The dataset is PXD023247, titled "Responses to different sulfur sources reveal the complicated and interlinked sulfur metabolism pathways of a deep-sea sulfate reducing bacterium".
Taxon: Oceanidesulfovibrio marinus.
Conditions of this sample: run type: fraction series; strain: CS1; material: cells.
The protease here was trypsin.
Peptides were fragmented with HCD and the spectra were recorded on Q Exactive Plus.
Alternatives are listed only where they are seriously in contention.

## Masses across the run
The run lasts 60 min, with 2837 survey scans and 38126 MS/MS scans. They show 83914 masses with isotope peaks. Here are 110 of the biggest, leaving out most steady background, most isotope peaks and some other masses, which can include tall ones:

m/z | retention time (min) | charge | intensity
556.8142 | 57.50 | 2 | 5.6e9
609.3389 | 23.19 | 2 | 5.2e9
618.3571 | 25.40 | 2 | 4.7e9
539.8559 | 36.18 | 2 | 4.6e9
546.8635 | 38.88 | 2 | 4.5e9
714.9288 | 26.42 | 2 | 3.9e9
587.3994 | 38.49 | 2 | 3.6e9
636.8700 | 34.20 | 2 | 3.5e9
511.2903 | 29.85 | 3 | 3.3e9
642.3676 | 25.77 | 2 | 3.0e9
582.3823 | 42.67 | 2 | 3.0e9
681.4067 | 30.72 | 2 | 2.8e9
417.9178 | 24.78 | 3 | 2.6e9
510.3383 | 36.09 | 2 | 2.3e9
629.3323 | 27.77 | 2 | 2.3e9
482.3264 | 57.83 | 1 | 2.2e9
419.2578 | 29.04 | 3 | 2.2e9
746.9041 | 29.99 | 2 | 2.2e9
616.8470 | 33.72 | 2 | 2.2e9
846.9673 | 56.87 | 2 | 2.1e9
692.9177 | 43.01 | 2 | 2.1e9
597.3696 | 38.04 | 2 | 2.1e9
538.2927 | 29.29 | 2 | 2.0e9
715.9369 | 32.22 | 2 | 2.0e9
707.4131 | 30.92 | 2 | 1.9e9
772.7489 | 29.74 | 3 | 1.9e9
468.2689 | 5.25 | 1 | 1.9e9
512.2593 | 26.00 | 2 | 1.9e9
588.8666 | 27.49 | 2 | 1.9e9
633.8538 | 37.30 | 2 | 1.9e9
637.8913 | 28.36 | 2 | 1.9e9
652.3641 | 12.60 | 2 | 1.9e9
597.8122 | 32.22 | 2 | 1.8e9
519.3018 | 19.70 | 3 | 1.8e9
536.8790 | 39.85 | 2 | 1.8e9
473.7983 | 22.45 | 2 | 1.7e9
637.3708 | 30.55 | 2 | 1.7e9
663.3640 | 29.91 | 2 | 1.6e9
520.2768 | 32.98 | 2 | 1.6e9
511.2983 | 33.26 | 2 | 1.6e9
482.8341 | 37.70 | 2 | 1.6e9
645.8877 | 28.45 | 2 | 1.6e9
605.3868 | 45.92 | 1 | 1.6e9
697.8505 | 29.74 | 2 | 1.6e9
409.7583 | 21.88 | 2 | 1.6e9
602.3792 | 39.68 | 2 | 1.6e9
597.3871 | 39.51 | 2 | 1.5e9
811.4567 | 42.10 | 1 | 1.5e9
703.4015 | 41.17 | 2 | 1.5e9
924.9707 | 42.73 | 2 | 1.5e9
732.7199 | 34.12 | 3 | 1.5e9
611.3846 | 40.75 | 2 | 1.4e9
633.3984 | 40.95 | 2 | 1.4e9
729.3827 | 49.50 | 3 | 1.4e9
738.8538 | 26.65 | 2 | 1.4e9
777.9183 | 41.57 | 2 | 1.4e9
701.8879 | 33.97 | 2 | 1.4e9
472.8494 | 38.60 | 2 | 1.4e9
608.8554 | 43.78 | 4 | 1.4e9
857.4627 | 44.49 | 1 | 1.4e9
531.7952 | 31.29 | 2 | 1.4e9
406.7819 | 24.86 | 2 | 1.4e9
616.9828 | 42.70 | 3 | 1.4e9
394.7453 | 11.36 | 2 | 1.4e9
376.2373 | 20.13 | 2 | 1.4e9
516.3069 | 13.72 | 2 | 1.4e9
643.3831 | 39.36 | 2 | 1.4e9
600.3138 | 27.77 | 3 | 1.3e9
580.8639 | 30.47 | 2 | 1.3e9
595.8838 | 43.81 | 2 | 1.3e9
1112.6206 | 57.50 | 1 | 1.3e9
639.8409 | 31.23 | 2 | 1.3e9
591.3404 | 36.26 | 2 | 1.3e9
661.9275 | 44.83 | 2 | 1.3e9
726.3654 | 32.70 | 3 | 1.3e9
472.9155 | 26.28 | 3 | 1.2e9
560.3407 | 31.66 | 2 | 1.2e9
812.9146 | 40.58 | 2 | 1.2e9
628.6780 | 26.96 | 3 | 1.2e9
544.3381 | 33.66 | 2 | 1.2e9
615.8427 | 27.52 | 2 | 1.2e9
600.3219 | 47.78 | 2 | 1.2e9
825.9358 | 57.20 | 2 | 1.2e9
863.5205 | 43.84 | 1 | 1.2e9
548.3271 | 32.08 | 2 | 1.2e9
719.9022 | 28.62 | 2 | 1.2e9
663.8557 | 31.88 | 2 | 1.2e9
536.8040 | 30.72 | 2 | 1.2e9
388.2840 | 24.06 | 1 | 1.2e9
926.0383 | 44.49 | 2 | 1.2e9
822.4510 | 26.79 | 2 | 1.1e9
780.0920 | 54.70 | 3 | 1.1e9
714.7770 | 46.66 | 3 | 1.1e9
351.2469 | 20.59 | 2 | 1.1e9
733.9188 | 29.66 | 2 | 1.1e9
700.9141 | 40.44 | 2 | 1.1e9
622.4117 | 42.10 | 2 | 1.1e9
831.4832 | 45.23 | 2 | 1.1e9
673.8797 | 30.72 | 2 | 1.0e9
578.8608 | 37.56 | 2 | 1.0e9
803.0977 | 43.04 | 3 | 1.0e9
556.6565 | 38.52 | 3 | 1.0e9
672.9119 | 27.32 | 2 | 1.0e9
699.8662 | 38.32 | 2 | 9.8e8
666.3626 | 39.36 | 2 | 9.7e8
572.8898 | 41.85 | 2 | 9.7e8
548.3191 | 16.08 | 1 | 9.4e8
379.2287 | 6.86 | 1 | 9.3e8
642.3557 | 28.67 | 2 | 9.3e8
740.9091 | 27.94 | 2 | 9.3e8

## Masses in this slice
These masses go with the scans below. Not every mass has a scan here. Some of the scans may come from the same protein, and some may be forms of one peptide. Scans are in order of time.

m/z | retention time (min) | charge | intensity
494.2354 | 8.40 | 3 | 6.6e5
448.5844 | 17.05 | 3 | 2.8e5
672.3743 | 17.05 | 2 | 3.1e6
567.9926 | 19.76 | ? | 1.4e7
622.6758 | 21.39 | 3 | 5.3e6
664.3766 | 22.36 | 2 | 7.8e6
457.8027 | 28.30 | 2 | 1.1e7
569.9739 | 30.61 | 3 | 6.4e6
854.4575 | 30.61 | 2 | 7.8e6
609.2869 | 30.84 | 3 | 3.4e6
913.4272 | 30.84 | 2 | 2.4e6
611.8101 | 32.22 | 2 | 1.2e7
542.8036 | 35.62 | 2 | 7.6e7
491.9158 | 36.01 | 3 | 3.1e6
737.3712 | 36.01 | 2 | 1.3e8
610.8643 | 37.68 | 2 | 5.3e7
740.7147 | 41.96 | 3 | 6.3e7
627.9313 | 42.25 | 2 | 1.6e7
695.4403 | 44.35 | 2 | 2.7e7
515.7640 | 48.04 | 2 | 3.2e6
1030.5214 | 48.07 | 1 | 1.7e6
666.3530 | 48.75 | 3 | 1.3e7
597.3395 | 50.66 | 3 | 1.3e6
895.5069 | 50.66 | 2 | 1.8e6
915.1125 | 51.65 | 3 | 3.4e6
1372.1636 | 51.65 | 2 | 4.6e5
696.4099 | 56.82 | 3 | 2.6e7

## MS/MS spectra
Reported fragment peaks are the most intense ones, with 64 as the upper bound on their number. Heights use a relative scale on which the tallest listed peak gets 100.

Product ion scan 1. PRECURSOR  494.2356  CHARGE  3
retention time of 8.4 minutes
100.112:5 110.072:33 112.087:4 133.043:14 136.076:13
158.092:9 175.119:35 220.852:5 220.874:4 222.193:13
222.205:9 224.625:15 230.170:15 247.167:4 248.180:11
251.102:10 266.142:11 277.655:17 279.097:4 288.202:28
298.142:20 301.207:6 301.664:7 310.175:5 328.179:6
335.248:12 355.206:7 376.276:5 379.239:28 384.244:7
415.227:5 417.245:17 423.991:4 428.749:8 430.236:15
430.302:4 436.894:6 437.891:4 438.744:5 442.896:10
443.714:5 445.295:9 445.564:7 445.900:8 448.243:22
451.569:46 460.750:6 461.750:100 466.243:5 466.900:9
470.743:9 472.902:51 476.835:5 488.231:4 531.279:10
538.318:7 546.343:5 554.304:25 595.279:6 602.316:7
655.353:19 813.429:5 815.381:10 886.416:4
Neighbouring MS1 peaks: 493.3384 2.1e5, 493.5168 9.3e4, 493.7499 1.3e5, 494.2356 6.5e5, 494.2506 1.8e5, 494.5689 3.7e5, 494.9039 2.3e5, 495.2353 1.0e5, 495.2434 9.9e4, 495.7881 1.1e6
Marked peaks:
472.902,precursor-64^3+
175.119,y1
110.072,immonium H
288.202,y2
554.304,y4
448.243,b2
655.353,y5
277.655,y4^2+
417.245,y3
430.236,b2-18
230.170,whole tag
133.043,immonium C(cam)
531.279,b3-64
815.381,y6
158.092,y1-17
602.316,b4-64
384.244,b2-64
595.279,b3
328.179,y5^2+
301.207,b1
443.714,y7^2+
886.416,y7
488.231,precursor-18^3+
112.087,immonium R-17
Suggested sequence: [+229.1629]-AM[+15.9949]M[+15.9949]AC[+57.0215]THELR
Est. probability: 99%
Other possibilities: none close
Protein: Fic family protein (E8L03_10890, A0ABX6NKT3)

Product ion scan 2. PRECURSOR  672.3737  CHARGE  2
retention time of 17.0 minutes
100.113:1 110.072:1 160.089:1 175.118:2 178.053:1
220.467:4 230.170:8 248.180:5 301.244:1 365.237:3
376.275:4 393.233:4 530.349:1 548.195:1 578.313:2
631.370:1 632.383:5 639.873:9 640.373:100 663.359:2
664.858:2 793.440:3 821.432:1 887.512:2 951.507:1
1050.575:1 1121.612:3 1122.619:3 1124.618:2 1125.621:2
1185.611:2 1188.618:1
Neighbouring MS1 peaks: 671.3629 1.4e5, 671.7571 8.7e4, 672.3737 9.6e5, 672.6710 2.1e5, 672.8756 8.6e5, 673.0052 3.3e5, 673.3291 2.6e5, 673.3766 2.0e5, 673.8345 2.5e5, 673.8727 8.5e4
Marked peaks:
640.373,precursor-64^2+
230.170,whole tag
393.233,b1
376.275,y1
793.440,a6
365.237,a1
887.512,y7-64
663.359,precursor-18^2+
578.313,b3
821.432,b6
951.507,y7
Suggested sequence: [+229.1629]-YGQGSVM[+15.9949]K[+229.1629]
Est. probability: 90%
Other possibilities: none close
Protein: Protein RecA (recA, A0ABX6NL52)

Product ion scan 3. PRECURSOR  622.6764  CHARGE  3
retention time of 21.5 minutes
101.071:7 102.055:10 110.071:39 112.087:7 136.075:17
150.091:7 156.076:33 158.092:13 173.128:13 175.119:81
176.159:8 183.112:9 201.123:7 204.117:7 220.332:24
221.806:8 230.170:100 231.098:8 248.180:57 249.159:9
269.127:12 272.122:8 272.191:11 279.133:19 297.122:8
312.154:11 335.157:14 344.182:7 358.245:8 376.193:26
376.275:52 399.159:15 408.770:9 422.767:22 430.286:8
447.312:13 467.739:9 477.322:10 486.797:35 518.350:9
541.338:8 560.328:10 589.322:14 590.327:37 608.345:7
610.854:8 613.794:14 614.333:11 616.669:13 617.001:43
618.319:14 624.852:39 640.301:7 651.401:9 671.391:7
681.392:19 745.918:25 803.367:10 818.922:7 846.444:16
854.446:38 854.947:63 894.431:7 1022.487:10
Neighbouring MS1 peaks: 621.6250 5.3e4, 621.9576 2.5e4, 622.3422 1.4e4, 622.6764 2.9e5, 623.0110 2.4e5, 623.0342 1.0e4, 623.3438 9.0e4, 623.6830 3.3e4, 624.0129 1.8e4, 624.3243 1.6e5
Marked peaks:
230.170,whole tag
175.119,y1
617.001,precursor-17^3+
624.852,b6^2+
486.797,b4^2+
376.193,y3
745.918,b8^2+
422.767,b3^2+
681.392,b7^2+
846.444,b10^2+
618.319,y5
158.092,y1-17
616.669,precursor-18^3+
102.055,immonium E
1022.487,y8
560.328,b5^2+
358.245,b2^2+
112.087,immonium R-17
894.431,y7
640.301,y10^2+
101.071,immonium Q
Suggested sequence: [+229.1629]-K[+229.1629]QEQFELESNR
Est. probability: 99%
Other possibilities: none close
Protein: Amino acid dehydrogenase (E8L03_17190, A0ABX6NIS7)

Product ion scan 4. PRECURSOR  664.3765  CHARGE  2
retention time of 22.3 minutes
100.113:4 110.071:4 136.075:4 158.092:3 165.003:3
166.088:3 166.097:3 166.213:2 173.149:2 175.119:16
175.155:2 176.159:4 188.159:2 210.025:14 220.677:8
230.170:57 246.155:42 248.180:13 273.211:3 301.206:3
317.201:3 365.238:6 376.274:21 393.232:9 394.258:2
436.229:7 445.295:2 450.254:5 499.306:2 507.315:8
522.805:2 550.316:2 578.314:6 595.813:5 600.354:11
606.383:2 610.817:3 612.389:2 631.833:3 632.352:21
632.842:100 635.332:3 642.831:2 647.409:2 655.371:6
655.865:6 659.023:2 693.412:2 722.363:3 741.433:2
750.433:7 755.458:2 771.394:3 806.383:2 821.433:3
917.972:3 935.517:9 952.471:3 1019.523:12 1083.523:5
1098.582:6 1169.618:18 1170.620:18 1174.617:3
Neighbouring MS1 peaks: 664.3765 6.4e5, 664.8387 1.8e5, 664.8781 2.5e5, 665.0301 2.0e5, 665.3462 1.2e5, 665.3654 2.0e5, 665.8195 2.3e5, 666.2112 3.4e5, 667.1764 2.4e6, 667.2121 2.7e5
Against scan 2, the neutral mass is about 15.99 Da lighter. Shared peaks include scan 2's b1, b3, b6 and y1. Moved by the same mass: that scan's y7 to 935.517.
Marked peaks:
230.170,whole tag
376.274,y1
393.232,b1
935.517,y7
507.315,y2
750.433,y5
655.865,precursor-17^2+
365.238,a1
578.314,b3
655.371,precursor-18^2+
450.254,b2
136.075,immonium Y
821.433,b6
722.363,b5
952.471,b7
635.332,b4
606.383,y3
550.316,a3
693.412,y4
Suggested sequence: [+229.1629]-YGQGSVMK[+229.1629]
Est. probability: 99%
Other possibilities: none close
Protein: Protein RecA (recA, A0ABX6NL52)

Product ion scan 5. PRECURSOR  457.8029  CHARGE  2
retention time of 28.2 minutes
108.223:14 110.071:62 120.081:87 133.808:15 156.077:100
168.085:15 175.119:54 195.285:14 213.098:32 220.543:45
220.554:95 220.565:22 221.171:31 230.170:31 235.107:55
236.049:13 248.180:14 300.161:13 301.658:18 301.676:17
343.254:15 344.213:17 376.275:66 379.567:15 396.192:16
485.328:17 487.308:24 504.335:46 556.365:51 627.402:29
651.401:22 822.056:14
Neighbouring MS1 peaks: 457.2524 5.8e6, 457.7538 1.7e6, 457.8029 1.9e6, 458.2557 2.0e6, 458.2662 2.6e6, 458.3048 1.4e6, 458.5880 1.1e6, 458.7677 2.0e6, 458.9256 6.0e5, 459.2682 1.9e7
Marked peaks: -
Suggested sequence: unassigned

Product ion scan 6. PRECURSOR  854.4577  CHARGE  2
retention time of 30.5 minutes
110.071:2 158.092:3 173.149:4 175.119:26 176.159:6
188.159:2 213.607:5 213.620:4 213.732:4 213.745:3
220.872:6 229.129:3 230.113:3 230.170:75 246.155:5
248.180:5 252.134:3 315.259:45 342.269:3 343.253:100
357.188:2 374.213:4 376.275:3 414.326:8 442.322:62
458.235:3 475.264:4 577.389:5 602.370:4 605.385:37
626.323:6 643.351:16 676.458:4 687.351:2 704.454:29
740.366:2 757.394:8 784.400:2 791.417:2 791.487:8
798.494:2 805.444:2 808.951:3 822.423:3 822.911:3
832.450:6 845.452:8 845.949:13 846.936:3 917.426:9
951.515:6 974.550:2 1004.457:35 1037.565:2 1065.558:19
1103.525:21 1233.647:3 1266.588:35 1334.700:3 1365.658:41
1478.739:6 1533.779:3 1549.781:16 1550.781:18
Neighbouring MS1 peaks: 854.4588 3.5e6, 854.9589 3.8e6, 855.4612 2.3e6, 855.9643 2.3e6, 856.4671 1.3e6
Marked peaks:
343.253,b1
230.170,whole tag
442.322,b2
315.259,a1
1365.658,y12
605.385,b3
1266.588,y11
1004.457,y9
704.454,b4
175.119,y1
1103.525,y10
1065.558,b7
643.351,y6
845.949,precursor-17^2+
917.426,y8
791.487,b5
757.394,y7
845.452,precursor-18^2+
414.326,a2
626.323,y6-17
951.515,b6
246.155,y2
577.389,a3
374.213,y3
475.264,y4
676.458,a4
158.092,y1-17
458.235,y4-17
1533.779,b12
1233.647,b9
230.113,int. TQ
1334.700,b10
229.129,y2-17
740.366,y7-17
1037.565,a7
357.188,y3-17
Suggested sequence: [+229.1629]-IVYVSC[+57.0215]NPATQAR
Est. probability: 99%
Other possibilities: none close
Protein: 23S rRNA (Uracil(1939)-C(5))-methyltransferase RlmD (rlmD, A0ABX6NH68)

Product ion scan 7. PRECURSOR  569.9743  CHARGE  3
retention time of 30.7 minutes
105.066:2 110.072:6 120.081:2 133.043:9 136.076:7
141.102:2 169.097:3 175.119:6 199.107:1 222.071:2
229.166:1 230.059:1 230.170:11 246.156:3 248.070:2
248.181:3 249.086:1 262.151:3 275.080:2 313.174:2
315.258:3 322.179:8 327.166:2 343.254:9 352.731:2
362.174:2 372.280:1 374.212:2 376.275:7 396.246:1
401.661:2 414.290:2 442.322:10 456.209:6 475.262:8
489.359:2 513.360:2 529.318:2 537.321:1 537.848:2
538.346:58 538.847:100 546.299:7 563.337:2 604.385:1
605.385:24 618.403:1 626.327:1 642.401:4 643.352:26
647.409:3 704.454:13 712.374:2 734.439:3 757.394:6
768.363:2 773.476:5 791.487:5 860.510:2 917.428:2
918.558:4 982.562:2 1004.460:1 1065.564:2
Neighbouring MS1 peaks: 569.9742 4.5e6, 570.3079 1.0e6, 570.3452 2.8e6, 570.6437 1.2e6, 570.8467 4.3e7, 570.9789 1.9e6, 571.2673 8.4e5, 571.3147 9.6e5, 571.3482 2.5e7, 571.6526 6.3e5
Same neutral mass as scan 6, at another charge and at about the same time. Shared peaks include scan 6's y1, y2, y3, y4, y6, y7, y8 and y9.
Marked peaks:
643.352,y6
605.385,b3
704.454,b4
230.170,whole tag
442.322,b2
133.043,immonium C(cam)
343.254,b1
322.179,y6^2+
475.262,y4
136.076,immonium Y
546.299,y5
175.119,y1
757.394,y7
791.487,b5
773.476,b5-18
246.156,y2
315.258,a1
313.174,y6-18^2+
1065.564,b7
374.212,y3
917.428,y8
626.327,y6-17
1004.460,y9
Suggested sequence: [+229.1629]-IVYVSC[+57.0215]NPATQAR
Est. probability: 99%
Other possibilities: none close
Protein: 23S rRNA (Uracil(1939)-C(5))-methyltransferase RlmD (rlmD, A0ABX6NH68)

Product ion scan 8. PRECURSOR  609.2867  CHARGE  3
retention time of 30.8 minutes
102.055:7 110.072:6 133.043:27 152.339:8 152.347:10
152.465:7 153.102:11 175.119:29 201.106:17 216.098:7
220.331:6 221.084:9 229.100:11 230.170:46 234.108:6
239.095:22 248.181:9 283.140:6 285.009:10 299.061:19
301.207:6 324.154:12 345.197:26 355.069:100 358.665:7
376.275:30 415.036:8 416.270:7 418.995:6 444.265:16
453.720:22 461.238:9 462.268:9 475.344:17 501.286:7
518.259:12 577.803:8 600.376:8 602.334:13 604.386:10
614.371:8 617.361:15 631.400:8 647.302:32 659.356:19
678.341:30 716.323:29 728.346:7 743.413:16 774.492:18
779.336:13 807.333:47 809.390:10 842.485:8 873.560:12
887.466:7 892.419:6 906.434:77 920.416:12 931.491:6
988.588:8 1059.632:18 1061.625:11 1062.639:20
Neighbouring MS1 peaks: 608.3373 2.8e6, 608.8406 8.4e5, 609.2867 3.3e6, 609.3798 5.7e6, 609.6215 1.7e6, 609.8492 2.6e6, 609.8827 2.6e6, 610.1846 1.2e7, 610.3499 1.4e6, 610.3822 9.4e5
Marked peaks:
906.434,y8
807.333,b5
230.170,whole tag
647.302,b4
678.341,y6
175.119,y1
133.043,immonium C(cam)
453.720,y8^2+
779.336,a5
920.416,b6
518.259,b3
461.238,b2
462.268,y4
102.055,immonium E
892.419,a6
301.207,b1
Suggested sequence: [+229.1629]-AC[+57.0215]GEC[+57.0215]IPMSELSSR
Est. probability: 99%
Other possibilities: none close
Protein: Amino acid dehydrogenase (E8L03_17190, A0ABX6NIS7)
Likely interfering peptide: [+229.1629]-DVGLEVK[+229.1629] [z=2] - y1 376.275, b2 444.265, y2 475.344, b3 501.286, y3 604.386, b4 614.371, b5 743.413, y5 774.492, b6 842.485, y6 873.560

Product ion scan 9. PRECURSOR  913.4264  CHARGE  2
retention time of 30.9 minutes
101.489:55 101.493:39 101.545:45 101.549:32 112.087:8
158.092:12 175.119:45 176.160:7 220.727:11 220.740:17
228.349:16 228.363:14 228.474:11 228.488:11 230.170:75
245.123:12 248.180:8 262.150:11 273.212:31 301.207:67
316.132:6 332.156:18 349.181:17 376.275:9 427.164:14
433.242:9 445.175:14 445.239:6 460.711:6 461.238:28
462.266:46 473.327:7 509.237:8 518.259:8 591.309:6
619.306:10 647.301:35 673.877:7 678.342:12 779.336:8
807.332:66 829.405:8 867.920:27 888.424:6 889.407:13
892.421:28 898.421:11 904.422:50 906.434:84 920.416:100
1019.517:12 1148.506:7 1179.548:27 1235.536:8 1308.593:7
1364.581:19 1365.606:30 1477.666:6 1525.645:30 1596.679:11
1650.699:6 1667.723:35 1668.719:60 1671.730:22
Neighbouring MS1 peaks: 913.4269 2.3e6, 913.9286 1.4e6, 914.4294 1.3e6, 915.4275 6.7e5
Same neutral mass as scan 8, at another charge and at about the same time. Recurring here: that scan's b3, b4, b5, b6, y1, y4, y6 and y8.
Marked peaks:
920.416,b6
906.434,y8
230.170,whole tag
301.207,b1
807.332,b5
904.422,precursor-18^2+
462.266,y4
175.119,y1
647.301,b4
273.212,a1
1365.606,y12
1525.645,y13
461.238,b2
892.421,a6
1179.548,y10
1364.581,b10
332.156,y3-17
349.181,y3
445.175,int. PMSE
889.407,y8-17
1019.517,y9
158.092,y1-17
678.342,y6
245.123,y2-17
262.150,y2
619.306,a4
433.242,a2
779.336,a5
518.259,b3
1235.536,b9
112.087,immonium R-17
1148.506,b8
1308.593,y11
591.309,y5
316.132,int. PMS
445.239,y4-17
888.424,y8-18
1477.666,b11
Suggested sequence: [+229.1629]-AC[+57.0215]GEC[+57.0215]IPMSELSSR
Est. probability: 99%
Other possibilities: none close
Protein: Amino acid dehydrogenase (E8L03_17190, A0ABX6NIS7)

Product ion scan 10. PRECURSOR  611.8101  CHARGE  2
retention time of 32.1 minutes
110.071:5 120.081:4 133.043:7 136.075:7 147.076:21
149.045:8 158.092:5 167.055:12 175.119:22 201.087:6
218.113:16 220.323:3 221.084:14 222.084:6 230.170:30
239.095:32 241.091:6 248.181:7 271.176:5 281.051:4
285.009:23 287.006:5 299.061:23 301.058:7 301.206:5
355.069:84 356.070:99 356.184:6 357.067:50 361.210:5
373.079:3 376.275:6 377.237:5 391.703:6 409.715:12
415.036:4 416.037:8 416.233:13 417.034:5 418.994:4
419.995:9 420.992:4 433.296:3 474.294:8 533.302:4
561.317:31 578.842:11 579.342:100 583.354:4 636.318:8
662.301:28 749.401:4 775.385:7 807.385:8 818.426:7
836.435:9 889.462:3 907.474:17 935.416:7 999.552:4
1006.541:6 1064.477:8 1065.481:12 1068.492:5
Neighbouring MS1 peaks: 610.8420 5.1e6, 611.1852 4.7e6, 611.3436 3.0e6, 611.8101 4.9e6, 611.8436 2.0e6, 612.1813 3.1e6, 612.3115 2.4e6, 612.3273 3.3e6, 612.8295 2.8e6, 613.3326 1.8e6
Marked peaks:
561.317,y4
230.170,whole tag
662.301,b4
175.119,y1
416.233,b2
807.385,y6
133.043,immonium C(cam)
935.416,b6
775.385,b5
301.206,b1
158.092,y1-17
271.176,y2-17
Suggested sequence: [+229.1629]-ADMDLC[+57.0215]LR
Est. probability: 90%
Other possibilities: none close
Protein: Amino acid dehydrogenase (E8L03_17190, A0ABX6NIS7)

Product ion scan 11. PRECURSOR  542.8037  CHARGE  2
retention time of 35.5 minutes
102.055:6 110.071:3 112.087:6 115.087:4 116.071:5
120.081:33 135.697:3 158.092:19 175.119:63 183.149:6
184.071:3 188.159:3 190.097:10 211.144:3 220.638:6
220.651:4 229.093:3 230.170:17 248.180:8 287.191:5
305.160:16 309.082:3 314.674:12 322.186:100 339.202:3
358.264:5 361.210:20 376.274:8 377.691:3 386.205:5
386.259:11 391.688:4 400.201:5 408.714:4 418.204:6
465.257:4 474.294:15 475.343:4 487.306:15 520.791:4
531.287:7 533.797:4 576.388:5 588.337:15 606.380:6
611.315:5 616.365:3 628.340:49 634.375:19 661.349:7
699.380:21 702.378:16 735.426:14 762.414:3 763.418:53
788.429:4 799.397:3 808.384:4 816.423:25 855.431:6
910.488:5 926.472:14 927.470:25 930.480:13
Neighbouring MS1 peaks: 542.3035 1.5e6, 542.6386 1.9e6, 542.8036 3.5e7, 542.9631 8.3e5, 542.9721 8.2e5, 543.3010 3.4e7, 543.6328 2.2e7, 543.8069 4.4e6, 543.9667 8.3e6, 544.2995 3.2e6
Marked peaks:
322.186,y2
175.119,y1
763.418,b5
120.081,immonium F
634.375,b4
158.092,y1-17
230.170,whole tag
305.160,y2-17
487.306,b3
735.426,a5
386.259,b2
606.380,a4
102.055,immonium E
112.087,immonium R-17
910.488,b6
287.191,b1
358.264,a2
533.797,precursor-18^2+
616.365,b4-18
Suggested sequence: [+229.1629]-GVTFEFR
Est. probability: 98%
Other possibilities: none close
Protein: Cytochrome d ubiquinol oxidase subunit II (cydB, A0ABX6NI49)

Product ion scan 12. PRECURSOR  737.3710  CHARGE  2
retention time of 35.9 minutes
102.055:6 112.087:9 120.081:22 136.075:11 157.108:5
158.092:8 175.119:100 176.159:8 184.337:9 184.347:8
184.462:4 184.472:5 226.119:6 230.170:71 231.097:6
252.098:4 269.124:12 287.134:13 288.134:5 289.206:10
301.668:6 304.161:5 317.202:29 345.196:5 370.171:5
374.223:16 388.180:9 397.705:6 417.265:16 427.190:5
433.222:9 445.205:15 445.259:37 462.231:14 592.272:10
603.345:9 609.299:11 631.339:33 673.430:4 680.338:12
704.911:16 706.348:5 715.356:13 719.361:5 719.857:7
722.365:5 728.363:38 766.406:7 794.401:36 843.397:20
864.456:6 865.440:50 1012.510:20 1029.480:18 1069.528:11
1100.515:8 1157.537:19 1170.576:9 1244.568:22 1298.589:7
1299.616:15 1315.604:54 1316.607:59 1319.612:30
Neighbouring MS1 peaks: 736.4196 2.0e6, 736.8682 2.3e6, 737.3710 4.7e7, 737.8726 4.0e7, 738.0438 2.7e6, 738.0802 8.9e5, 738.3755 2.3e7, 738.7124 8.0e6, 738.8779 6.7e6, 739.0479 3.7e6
Marked peaks:
175.119,y1
230.170,whole tag
865.440,b6
728.363,precursor-18^2+
445.259,b3
794.401,b5
631.339,b4
317.202,b1
120.081,immonium F
1012.510,b7
843.397,y7
1157.537,y10
1029.480,y8
374.223,b2
417.265,a3
445.205,y4-17
1299.616,b10
462.231,y4
287.134,y2-17
680.338,y6
609.299,y5
1069.528,b8
136.075,immonium Y
289.206,a1
592.272,y5-17
112.087,immonium R-17
1170.576,b9
388.180,y3-17
603.345,a4
158.092,y1-17
1100.515,y9
766.406,a5
231.097,int. TE
102.055,immonium E
304.161,y2
157.108,y1-18
Suggested sequence: [+229.1629]-SGAWYAFGTER
Est. probability: 99%
Other possibilities: none close
Protein: Protein RecA (recA, A0ABX6NL52)

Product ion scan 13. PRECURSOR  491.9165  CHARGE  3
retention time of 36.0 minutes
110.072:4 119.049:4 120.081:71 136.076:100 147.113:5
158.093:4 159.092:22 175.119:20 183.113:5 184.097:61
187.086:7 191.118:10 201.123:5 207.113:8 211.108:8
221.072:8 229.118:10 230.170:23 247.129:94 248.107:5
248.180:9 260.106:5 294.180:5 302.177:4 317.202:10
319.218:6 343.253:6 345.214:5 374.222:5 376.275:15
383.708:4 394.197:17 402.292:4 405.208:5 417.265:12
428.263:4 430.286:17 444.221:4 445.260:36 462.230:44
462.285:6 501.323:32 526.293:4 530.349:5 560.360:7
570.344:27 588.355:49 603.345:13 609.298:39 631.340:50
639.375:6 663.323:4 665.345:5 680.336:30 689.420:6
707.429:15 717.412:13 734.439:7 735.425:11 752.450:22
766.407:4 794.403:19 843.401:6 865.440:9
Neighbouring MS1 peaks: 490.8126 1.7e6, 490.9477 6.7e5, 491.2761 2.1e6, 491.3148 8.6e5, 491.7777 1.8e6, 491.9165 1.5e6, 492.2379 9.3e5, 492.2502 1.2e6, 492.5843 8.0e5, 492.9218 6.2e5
The same neutral mass as scan 12, in a different charge state and at about the same time. Recurring here: that scan's b4, b5, b6, y1, y4, y5, y6 and y7.
Marked peaks:
136.076,immonium Y
120.081,immonium F
631.340,b4
462.230,y4
609.298,y5
445.260,b3
680.336,y6
230.170,whole tag
159.092,immonium W
175.119,y1
794.403,b5
603.345,a4
417.265,a3
317.202,b1
865.440,b6
843.401,y7
374.222,b2
405.208,y3
444.221,y4-18
766.407,a5
158.093,y1-17
Suggested sequence: [+229.1629]-SGAWYAFGTER
Est. probability: 99%
Other possibilities: none close
Protein: Protein RecA (recA, A0ABX6NL52)

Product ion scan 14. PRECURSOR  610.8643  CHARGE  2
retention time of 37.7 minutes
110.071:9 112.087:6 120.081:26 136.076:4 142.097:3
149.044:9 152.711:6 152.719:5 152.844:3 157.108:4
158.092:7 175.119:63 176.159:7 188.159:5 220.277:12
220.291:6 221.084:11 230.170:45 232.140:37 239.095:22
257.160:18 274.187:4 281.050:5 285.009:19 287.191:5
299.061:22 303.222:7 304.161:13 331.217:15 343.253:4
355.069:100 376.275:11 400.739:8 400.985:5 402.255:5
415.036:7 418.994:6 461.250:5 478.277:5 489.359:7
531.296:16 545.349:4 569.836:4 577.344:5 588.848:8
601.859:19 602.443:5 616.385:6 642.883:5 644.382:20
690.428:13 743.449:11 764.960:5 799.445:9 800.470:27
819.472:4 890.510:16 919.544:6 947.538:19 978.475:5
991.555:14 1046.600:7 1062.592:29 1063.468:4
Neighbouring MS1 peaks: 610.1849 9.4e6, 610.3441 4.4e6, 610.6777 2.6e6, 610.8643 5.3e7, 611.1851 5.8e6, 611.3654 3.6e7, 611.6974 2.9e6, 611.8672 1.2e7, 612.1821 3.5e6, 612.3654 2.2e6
Marked peaks:
175.119,y1
230.170,whole tag
800.470,b6
120.081,immonium F
644.382,b4
601.859,precursor-18^2+
947.538,b7
257.160,y2-17
890.510,y8
531.296,b3
331.217,b1
690.428,y6
743.449,b5
1046.600,b8
158.092,y1-17
303.222,a1
919.544,a7
112.087,immonium R-17
616.385,a4
402.255,b2
478.277,y4
577.344,y5
461.250,y4-17
819.472,y7
274.187,y2
157.108,y1-18
Suggested sequence: [+229.1629]-TAEIVGFVR
Est. probability: 99%
Other possibilities: none close
Protein: 23S rRNA (Uracil(1939)-C(5))-methyltransferase RlmD (rlmD, A0ABX6NH68)

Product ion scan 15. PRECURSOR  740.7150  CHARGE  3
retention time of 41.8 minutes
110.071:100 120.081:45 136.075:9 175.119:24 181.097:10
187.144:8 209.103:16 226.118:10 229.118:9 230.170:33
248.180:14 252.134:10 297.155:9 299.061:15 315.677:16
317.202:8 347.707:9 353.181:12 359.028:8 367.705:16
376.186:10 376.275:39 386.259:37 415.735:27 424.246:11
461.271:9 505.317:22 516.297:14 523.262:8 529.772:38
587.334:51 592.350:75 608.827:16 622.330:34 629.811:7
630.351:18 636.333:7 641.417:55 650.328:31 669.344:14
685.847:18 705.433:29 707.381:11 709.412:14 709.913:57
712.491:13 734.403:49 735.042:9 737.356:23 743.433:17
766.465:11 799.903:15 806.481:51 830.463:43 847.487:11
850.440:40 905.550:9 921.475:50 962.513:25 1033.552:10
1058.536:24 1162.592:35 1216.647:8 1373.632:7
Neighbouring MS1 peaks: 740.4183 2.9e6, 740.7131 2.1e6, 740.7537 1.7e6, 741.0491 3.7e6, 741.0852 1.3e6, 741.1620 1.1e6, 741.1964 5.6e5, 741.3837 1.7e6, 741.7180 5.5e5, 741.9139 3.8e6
Marked peaks:
110.071,immonium H
587.334,b5
921.475,y8
734.403,b6
120.081,immonium F
850.440,y7
529.772,y9^2+
1162.592,b10
622.330,y5
230.170,whole tag
650.328,b11^2+
962.513,b8
1058.536,y9
175.119,y1
737.356,y6
685.847,b12^2+
209.103,int. HA
799.903,b14^2+
516.297,b4
847.487,b7
1033.552,b9
376.186,int. FID
735.042,precursor-17^3+
136.075,immonium Y
229.118,int. ID
523.262,y4
629.811,y11^2+
1373.632,y12
Suggested sequence: [+229.1629]-GGTAAFIDAEHALDVNYAR
Est. probability: 99%
Other possibilities: none close
Protein: Protein RecA (recA, A0ABX6NL52)
Likely interfering peptide: [+229.1629]-GVPM[+15.9949]ISPTATNVTISEK[+229.1629] [z=3] - y1 376.275, b2 386.259, y2 505.317, y3 592.350, b4 630.351, y4 705.433, b5 743.433, y5 806.481, b6 830.463, y6 905.550

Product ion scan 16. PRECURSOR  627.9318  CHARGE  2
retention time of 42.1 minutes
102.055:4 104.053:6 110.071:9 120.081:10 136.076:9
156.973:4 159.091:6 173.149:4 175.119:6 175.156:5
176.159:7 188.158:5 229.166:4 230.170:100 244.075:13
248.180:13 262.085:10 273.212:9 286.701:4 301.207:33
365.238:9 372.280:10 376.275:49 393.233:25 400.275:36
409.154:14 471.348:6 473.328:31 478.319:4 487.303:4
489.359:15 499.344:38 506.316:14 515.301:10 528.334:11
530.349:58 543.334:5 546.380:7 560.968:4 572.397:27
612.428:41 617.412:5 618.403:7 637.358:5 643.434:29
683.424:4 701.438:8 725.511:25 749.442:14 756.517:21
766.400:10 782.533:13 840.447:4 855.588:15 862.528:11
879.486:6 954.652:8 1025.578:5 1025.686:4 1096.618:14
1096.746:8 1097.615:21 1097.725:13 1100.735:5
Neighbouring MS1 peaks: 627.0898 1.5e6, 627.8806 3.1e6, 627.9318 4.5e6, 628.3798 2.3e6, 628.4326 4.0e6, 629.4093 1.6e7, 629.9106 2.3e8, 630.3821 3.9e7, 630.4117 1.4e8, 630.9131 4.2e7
Marked peaks:
230.170,whole tag
530.349,y3
376.275,y1
612.428,b4
499.344,b3
400.275,b2
301.207,b1
473.328,y2
643.434,y4
725.511,b5
756.517,y5
855.588,y6
782.533,b6
372.280,a2
273.212,a1
954.652,y7
471.348,a3
Suggested sequence: [+229.1629]-AVVLLGPK[+229.1629]
Est. probability: 99%
Other possibilities: none close
Protein: Amino acid dehydrogenase (E8L03_17190, A0ABX6NIS7)

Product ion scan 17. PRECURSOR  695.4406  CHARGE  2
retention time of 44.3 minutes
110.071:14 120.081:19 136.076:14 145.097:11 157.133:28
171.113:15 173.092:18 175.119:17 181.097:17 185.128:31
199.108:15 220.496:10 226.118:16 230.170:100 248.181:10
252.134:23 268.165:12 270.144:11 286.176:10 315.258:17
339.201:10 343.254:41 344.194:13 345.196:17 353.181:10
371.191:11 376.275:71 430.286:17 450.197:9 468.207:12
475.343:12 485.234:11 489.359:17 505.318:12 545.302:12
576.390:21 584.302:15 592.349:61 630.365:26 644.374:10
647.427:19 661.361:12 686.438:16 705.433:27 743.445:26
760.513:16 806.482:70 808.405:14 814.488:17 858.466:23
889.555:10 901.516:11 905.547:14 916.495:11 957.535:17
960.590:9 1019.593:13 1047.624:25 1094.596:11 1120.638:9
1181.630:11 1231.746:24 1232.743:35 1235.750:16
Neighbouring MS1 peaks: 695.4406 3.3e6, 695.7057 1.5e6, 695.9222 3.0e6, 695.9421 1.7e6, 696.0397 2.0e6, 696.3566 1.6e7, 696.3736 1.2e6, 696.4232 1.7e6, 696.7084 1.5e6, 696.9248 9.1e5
Marked peaks:
230.170,whole tag
376.275,y1
343.254,b1
743.445,b5
630.365,b4
1047.624,y8
576.390,y3
647.427,y4
315.258,a1
430.286,b2
489.359,y2
814.488,b6
760.513,y5
686.438,precursor-18^2+
901.516,b7
889.555,y6
960.590,y7
Suggested sequence: [+229.1629]-LSAELASLK[+229.1629]
Est. probability: 99%
Other possibilities: none close
Protein: Amino acid dehydrogenase (E8L03_17190, A0ABX6NIS7)

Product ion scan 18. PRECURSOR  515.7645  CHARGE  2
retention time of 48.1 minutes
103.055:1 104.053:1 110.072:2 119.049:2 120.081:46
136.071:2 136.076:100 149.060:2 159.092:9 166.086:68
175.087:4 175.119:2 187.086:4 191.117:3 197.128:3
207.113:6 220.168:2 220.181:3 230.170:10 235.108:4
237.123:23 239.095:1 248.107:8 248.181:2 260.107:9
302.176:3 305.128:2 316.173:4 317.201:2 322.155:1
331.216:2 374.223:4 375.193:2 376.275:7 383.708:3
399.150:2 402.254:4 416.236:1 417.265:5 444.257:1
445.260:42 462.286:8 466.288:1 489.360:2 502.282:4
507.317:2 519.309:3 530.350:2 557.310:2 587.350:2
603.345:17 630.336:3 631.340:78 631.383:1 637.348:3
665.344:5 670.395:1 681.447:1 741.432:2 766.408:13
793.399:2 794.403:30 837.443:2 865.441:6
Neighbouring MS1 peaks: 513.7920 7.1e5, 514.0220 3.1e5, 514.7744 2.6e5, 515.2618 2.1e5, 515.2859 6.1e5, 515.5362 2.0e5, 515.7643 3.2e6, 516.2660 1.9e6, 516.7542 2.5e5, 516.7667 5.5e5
Compared with scan 12, the neutral mass is about 443.21 Da lighter. Shared peaks include that scan's b1, b2, b3, b4, b5 and b6. Shifted by that mass: scan 12's y5 to 166.086 (y1 here), y6 to 237.123 (y2 here).
Marked peaks:
136.076,immonium Y
631.340,b4
166.086,y1
120.081,immonium F
445.260,b3
794.403,b5
237.123,y2
603.345,a4
766.408,a5
230.170,whole tag
159.092,immonium W
207.113,int. YA-28
865.441,b6
417.265,a3
374.223,b2
235.108,int. YA
317.201,b1
837.443,a6
Suggested sequence: [+229.1629]-SGAWYAF
Est. probability: 98%
Other possibilities: none close
Protein: Protein RecA (recA, A0ABX6NL52)

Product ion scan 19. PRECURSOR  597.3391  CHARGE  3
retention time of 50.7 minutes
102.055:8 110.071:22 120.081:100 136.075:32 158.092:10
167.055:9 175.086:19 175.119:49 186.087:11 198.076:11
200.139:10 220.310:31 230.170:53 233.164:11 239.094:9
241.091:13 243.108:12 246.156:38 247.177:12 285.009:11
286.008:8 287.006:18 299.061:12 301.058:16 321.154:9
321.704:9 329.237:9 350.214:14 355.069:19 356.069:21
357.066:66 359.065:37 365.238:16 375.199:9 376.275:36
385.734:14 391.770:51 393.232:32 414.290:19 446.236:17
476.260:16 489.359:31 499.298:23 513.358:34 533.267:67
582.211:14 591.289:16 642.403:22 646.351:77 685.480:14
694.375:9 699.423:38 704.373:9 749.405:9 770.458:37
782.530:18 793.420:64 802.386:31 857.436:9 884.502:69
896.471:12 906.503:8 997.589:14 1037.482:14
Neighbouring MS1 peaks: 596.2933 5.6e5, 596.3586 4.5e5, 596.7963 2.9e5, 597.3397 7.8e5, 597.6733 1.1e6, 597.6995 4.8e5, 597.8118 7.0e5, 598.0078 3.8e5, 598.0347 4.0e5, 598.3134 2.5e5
Marked peaks:
120.081,immonium F
646.351,y6
884.502,b7
533.267,y5
793.420,y7
230.170,whole tag
175.119,y1
246.156,y2
699.423,b5
770.458,b6
513.358,b3
642.403,b4
414.290,b2
446.236,y4
997.589,b8
243.108,int. GAN
186.087,int. AN
158.092,y1-17
375.199,y3
102.055,immonium E
906.503,y8
Suggested sequence: [+229.1629]-AIVEGANLFLSAEAR
Est. probability: 99%
Other possibilities: none close
Protein: Amino acid dehydrogenase (E8L03_17190, A0ABX6NIS7)

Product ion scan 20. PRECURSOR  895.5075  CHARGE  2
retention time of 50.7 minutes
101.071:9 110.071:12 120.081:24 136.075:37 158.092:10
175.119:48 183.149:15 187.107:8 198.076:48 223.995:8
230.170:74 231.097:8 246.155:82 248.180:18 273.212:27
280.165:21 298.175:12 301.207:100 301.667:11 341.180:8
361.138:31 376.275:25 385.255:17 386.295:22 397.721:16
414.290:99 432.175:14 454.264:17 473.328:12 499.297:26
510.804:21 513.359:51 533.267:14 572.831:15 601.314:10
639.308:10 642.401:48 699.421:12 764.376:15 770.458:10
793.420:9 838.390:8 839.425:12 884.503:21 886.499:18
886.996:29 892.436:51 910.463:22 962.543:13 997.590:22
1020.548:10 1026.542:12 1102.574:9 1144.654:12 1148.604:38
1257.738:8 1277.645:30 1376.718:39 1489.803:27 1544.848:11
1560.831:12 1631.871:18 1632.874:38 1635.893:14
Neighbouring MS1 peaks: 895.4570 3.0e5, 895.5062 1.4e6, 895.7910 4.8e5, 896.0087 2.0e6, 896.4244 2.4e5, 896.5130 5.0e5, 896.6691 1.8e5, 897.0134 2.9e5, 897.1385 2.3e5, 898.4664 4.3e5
Same neutral mass as scan 19, in a different charge state and at about the same time. The peaks in common include scan 19's b5, b6, b7, b8, y1, y2, y5 and y7.
Marked peaks:
301.207,b1
414.290,b2
246.155,y2
230.170,whole tag
513.359,b3
175.119,y1
642.401,b4
1376.718,y13
1148.604,y11
1277.645,y12
886.996,precursor-17^2+
1489.803,y14
273.212,a1
120.081,immonium F
997.590,b8
386.295,a2
884.503,b7
886.499,precursor-18^2+
533.267,y5
699.421,b5
1144.654,b9
1544.848,b13
770.458,b6
158.092,y1-17
1020.548,y9
793.420,y7
1257.738,b10
Suggested sequence: [+229.1629]-AIVEGANLFLSAEAR
Est. probability: 99%
Other possibilities: none close
Protein: Amino acid dehydrogenase (E8L03_17190, A0ABX6NIS7)

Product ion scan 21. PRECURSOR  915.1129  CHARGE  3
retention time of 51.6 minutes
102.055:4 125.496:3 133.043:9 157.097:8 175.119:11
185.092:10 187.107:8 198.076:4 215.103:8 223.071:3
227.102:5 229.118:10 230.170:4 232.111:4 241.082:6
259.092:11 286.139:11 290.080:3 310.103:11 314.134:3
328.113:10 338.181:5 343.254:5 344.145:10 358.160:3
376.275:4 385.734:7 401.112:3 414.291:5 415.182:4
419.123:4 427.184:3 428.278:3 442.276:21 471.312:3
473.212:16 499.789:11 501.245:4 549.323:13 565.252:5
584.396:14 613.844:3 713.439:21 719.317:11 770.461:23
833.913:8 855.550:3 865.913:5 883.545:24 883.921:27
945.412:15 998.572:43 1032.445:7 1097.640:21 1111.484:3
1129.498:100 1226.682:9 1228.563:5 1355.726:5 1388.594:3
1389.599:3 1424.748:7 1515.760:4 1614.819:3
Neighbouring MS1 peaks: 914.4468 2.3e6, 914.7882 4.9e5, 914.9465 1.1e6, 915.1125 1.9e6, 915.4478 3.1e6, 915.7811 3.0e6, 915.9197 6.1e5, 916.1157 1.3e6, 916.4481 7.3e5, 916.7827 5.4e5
Marked peaks:
1129.498,y9
998.572,b8
883.545,b7
770.461,b6
1097.640,b9
713.439,b5
473.212,y7^2+
945.412,y7
584.396,b4
719.317,y5
286.139,int. GID
259.092,int. EE
175.119,y1
229.118,int. ID
185.092,int. PS
344.145,int. DVE
133.043,immonium C(cam)
1226.682,b10
157.097,int. PS-28
187.107,int. DV-28
215.103,int. DV
1032.445,y8
241.082,int. EE-18
227.102,int. PE
1355.726,b11
338.181,y2
343.254,b1
1228.563,y10
565.252,y9^2+
414.291,b2
1515.760,b12
415.182,int. EGID
501.245,y3
102.055,immonium E
419.123,int. EEC[+57.0215]
230.170,whole tag
1389.599,y11 isotope
1111.484,y9-18
1388.594,y11
1614.819,b13
401.112,int. EEC[+57.0215]-18
471.312,b3
314.134,int. SPE
855.550,a7
290.080,int. EC[+57.0215]
358.160,int. VEE
Suggested sequence: [+229.1629]-IAGLEGIDVEEC[+57.0215]VPSPESMYYR
Est. probability: 99%
Other possibilities: none close
Protein: 23S rRNA (Uracil(1939)-C(5))-methyltransferase RlmD (rlmD, A0ABX6NH68)

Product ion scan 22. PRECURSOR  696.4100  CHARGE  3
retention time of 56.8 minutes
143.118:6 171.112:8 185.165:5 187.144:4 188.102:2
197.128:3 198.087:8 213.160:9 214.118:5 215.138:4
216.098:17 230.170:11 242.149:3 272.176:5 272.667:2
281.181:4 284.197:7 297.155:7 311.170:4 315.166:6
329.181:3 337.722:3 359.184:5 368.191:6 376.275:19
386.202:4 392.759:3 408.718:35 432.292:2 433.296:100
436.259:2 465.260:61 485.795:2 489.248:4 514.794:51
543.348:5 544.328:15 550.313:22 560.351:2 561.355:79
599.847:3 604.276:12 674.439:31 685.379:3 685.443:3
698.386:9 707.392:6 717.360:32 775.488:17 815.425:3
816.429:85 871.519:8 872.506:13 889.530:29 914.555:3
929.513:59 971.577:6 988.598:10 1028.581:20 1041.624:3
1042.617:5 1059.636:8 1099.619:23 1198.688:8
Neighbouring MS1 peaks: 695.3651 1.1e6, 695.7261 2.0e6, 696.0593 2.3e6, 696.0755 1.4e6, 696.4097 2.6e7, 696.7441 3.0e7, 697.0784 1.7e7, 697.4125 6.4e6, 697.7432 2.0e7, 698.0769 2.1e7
Marked peaks:
433.296,y2
816.429,b6
561.355,y3
929.513,b7
717.360,b5
674.439,y4
889.530,y6
1099.619,b9
1028.581,b8
376.275,y1
775.488,y5
216.098,int. NT
544.328,y3-17
872.506,y6-17
604.276,b4
230.170,whole tag
988.598,y7
213.160,int. LV
1198.688,b10
171.112,int. VA
871.519,y6-18
198.087,int. NT-18
1059.636,y8
284.197,int. LVA
297.155,int. VNT-18
143.118,int. VA-28
315.166,int. VNT
971.577,y7-17
1042.617,y8-17
214.118,int. VN
543.348,y3-18
185.165,int. LV-28
386.202,int. AVNT
311.170,int. NTL-18
489.248,b3
281.181,y3^2+
187.144,int. TL-28
215.138,int. TL
197.128,int. TL-18
242.149,int. LQ
329.181,int. NTL
1041.624,y8-18
337.722,y4^2+
272.667,y3-17^2+
485.795,y7-18^2+
436.259,y6-18^2+
188.102,int. NT-28
Suggested sequence: [+229.1629]-SGDDLVLVAVNTLQGK[+229.1629]
Est. probability: 99%
Other possibilities: none close
Protein: Molybdopterin-dependent oxidoreductase (DQK91_09125, A0A6P1ZGC5)

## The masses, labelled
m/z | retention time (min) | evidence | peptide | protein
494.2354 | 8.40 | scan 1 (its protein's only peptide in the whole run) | [+229.1629]-AM[+15.9949]M[+15.9949]AC[+57.0215]THELR | Fic family protein (A0ABX6NKT3) (rests on one peptide)
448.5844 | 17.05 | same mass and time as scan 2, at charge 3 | [+229.1629]-YGQGSVM[+15.9949]K[+229.1629] | recA
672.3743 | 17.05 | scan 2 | [+229.1629]-YGQGSVM[+15.9949]K[+229.1629] | recA
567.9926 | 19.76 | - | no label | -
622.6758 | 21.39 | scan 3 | [+229.1629]-K[+229.1629]QEQFELESNR | Amino acid dehydrogenase (A0ABX6NIS7)
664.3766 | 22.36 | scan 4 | [+229.1629]-YGQGSVMK[+229.1629] | recA
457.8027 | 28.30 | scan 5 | no label | -
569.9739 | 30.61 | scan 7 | [+229.1629]-IVYVSC[+57.0215]NPATQAR | rlmD
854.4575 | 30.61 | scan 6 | [+229.1629]-IVYVSC[+57.0215]NPATQAR | rlmD
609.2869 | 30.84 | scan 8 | [+229.1629]-AC[+57.0215]GEC[+57.0215]IPMSELSSR | Amino acid dehydrogenase (A0ABX6NIS7)
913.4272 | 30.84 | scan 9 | [+229.1629]-AC[+57.0215]GEC[+57.0215]IPMSELSSR | Amino acid dehydrogenase (A0ABX6NIS7)
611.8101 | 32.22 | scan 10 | [+229.1629]-ADMDLC[+57.0215]LR | Amino acid dehydrogenase (A0ABX6NIS7)
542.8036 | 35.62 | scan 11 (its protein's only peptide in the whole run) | [+229.1629]-GVTFEFR | cydB (rests on one peptide)
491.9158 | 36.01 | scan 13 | [+229.1629]-SGAWYAFGTER | recA
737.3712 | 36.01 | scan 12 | [+229.1629]-SGAWYAFGTER | recA
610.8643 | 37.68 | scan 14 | [+229.1629]-TAEIVGFVR | rlmD
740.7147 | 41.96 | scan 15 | [+229.1629]-GGTAAFIDAEHALDVNYAR | recA
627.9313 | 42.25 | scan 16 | [+229.1629]-AVVLLGPK[+229.1629] | Amino acid dehydrogenase (A0ABX6NIS7)
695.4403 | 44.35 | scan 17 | [+229.1629]-LSAELASLK[+229.1629] | Amino acid dehydrogenase (A0ABX6NIS7)
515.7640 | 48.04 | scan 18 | [+229.1629]-SGAWYAF | recA
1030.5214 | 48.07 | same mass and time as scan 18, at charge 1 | [+229.1629]-SGAWYAF | recA
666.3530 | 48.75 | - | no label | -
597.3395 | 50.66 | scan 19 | [+229.1629]-AIVEGANLFLSAEAR | Amino acid dehydrogenase (A0ABX6NIS7)
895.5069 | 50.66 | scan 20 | [+229.1629]-AIVEGANLFLSAEAR | Amino acid dehydrogenase (A0ABX6NIS7)
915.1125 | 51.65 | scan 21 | [+229.1629]-IAGLEGIDVEEC[+57.0215]VPSPESMYYR | rlmD
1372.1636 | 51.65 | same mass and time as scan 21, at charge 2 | [+229.1629]-IAGLEGIDVEEC[+57.0215]VPSPESMYYR | rlmD
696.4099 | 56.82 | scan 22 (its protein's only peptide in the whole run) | [+229.1629]-SGDDLVLVAVNTLQGK[+229.1629] | Molybdopterin-dependent oxidoreductase (A0A6P1ZGC5) (rests on one peptide)

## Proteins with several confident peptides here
- Scans 2, 4, 12, 13, 15 and 18: 4 peptides of Protein RecA (recA, A0ABX6NL52). These scans cover residues 27-34, 93-111 and 294-304 of its 355 residues.
- Scans 3, 8, 9, 10, 16, 17, 19 and 20: 6 peptides of Amino acid dehydrogenase (E8L03_17190, A0ABX6NIS7). These scans cover residues 366-374, 557-567, 593-608, 845-859 and 930-943 of its 1086 residues.
- Scans 6, 7, 14 and 21: 3 peptides of 23S rRNA (Uracil(1939)-C(5))-methyltransferase RlmD (rlmD, A0ABX6NH68). These scans cover residues 116-137, 177-185 and 425-437 of its 472 residues.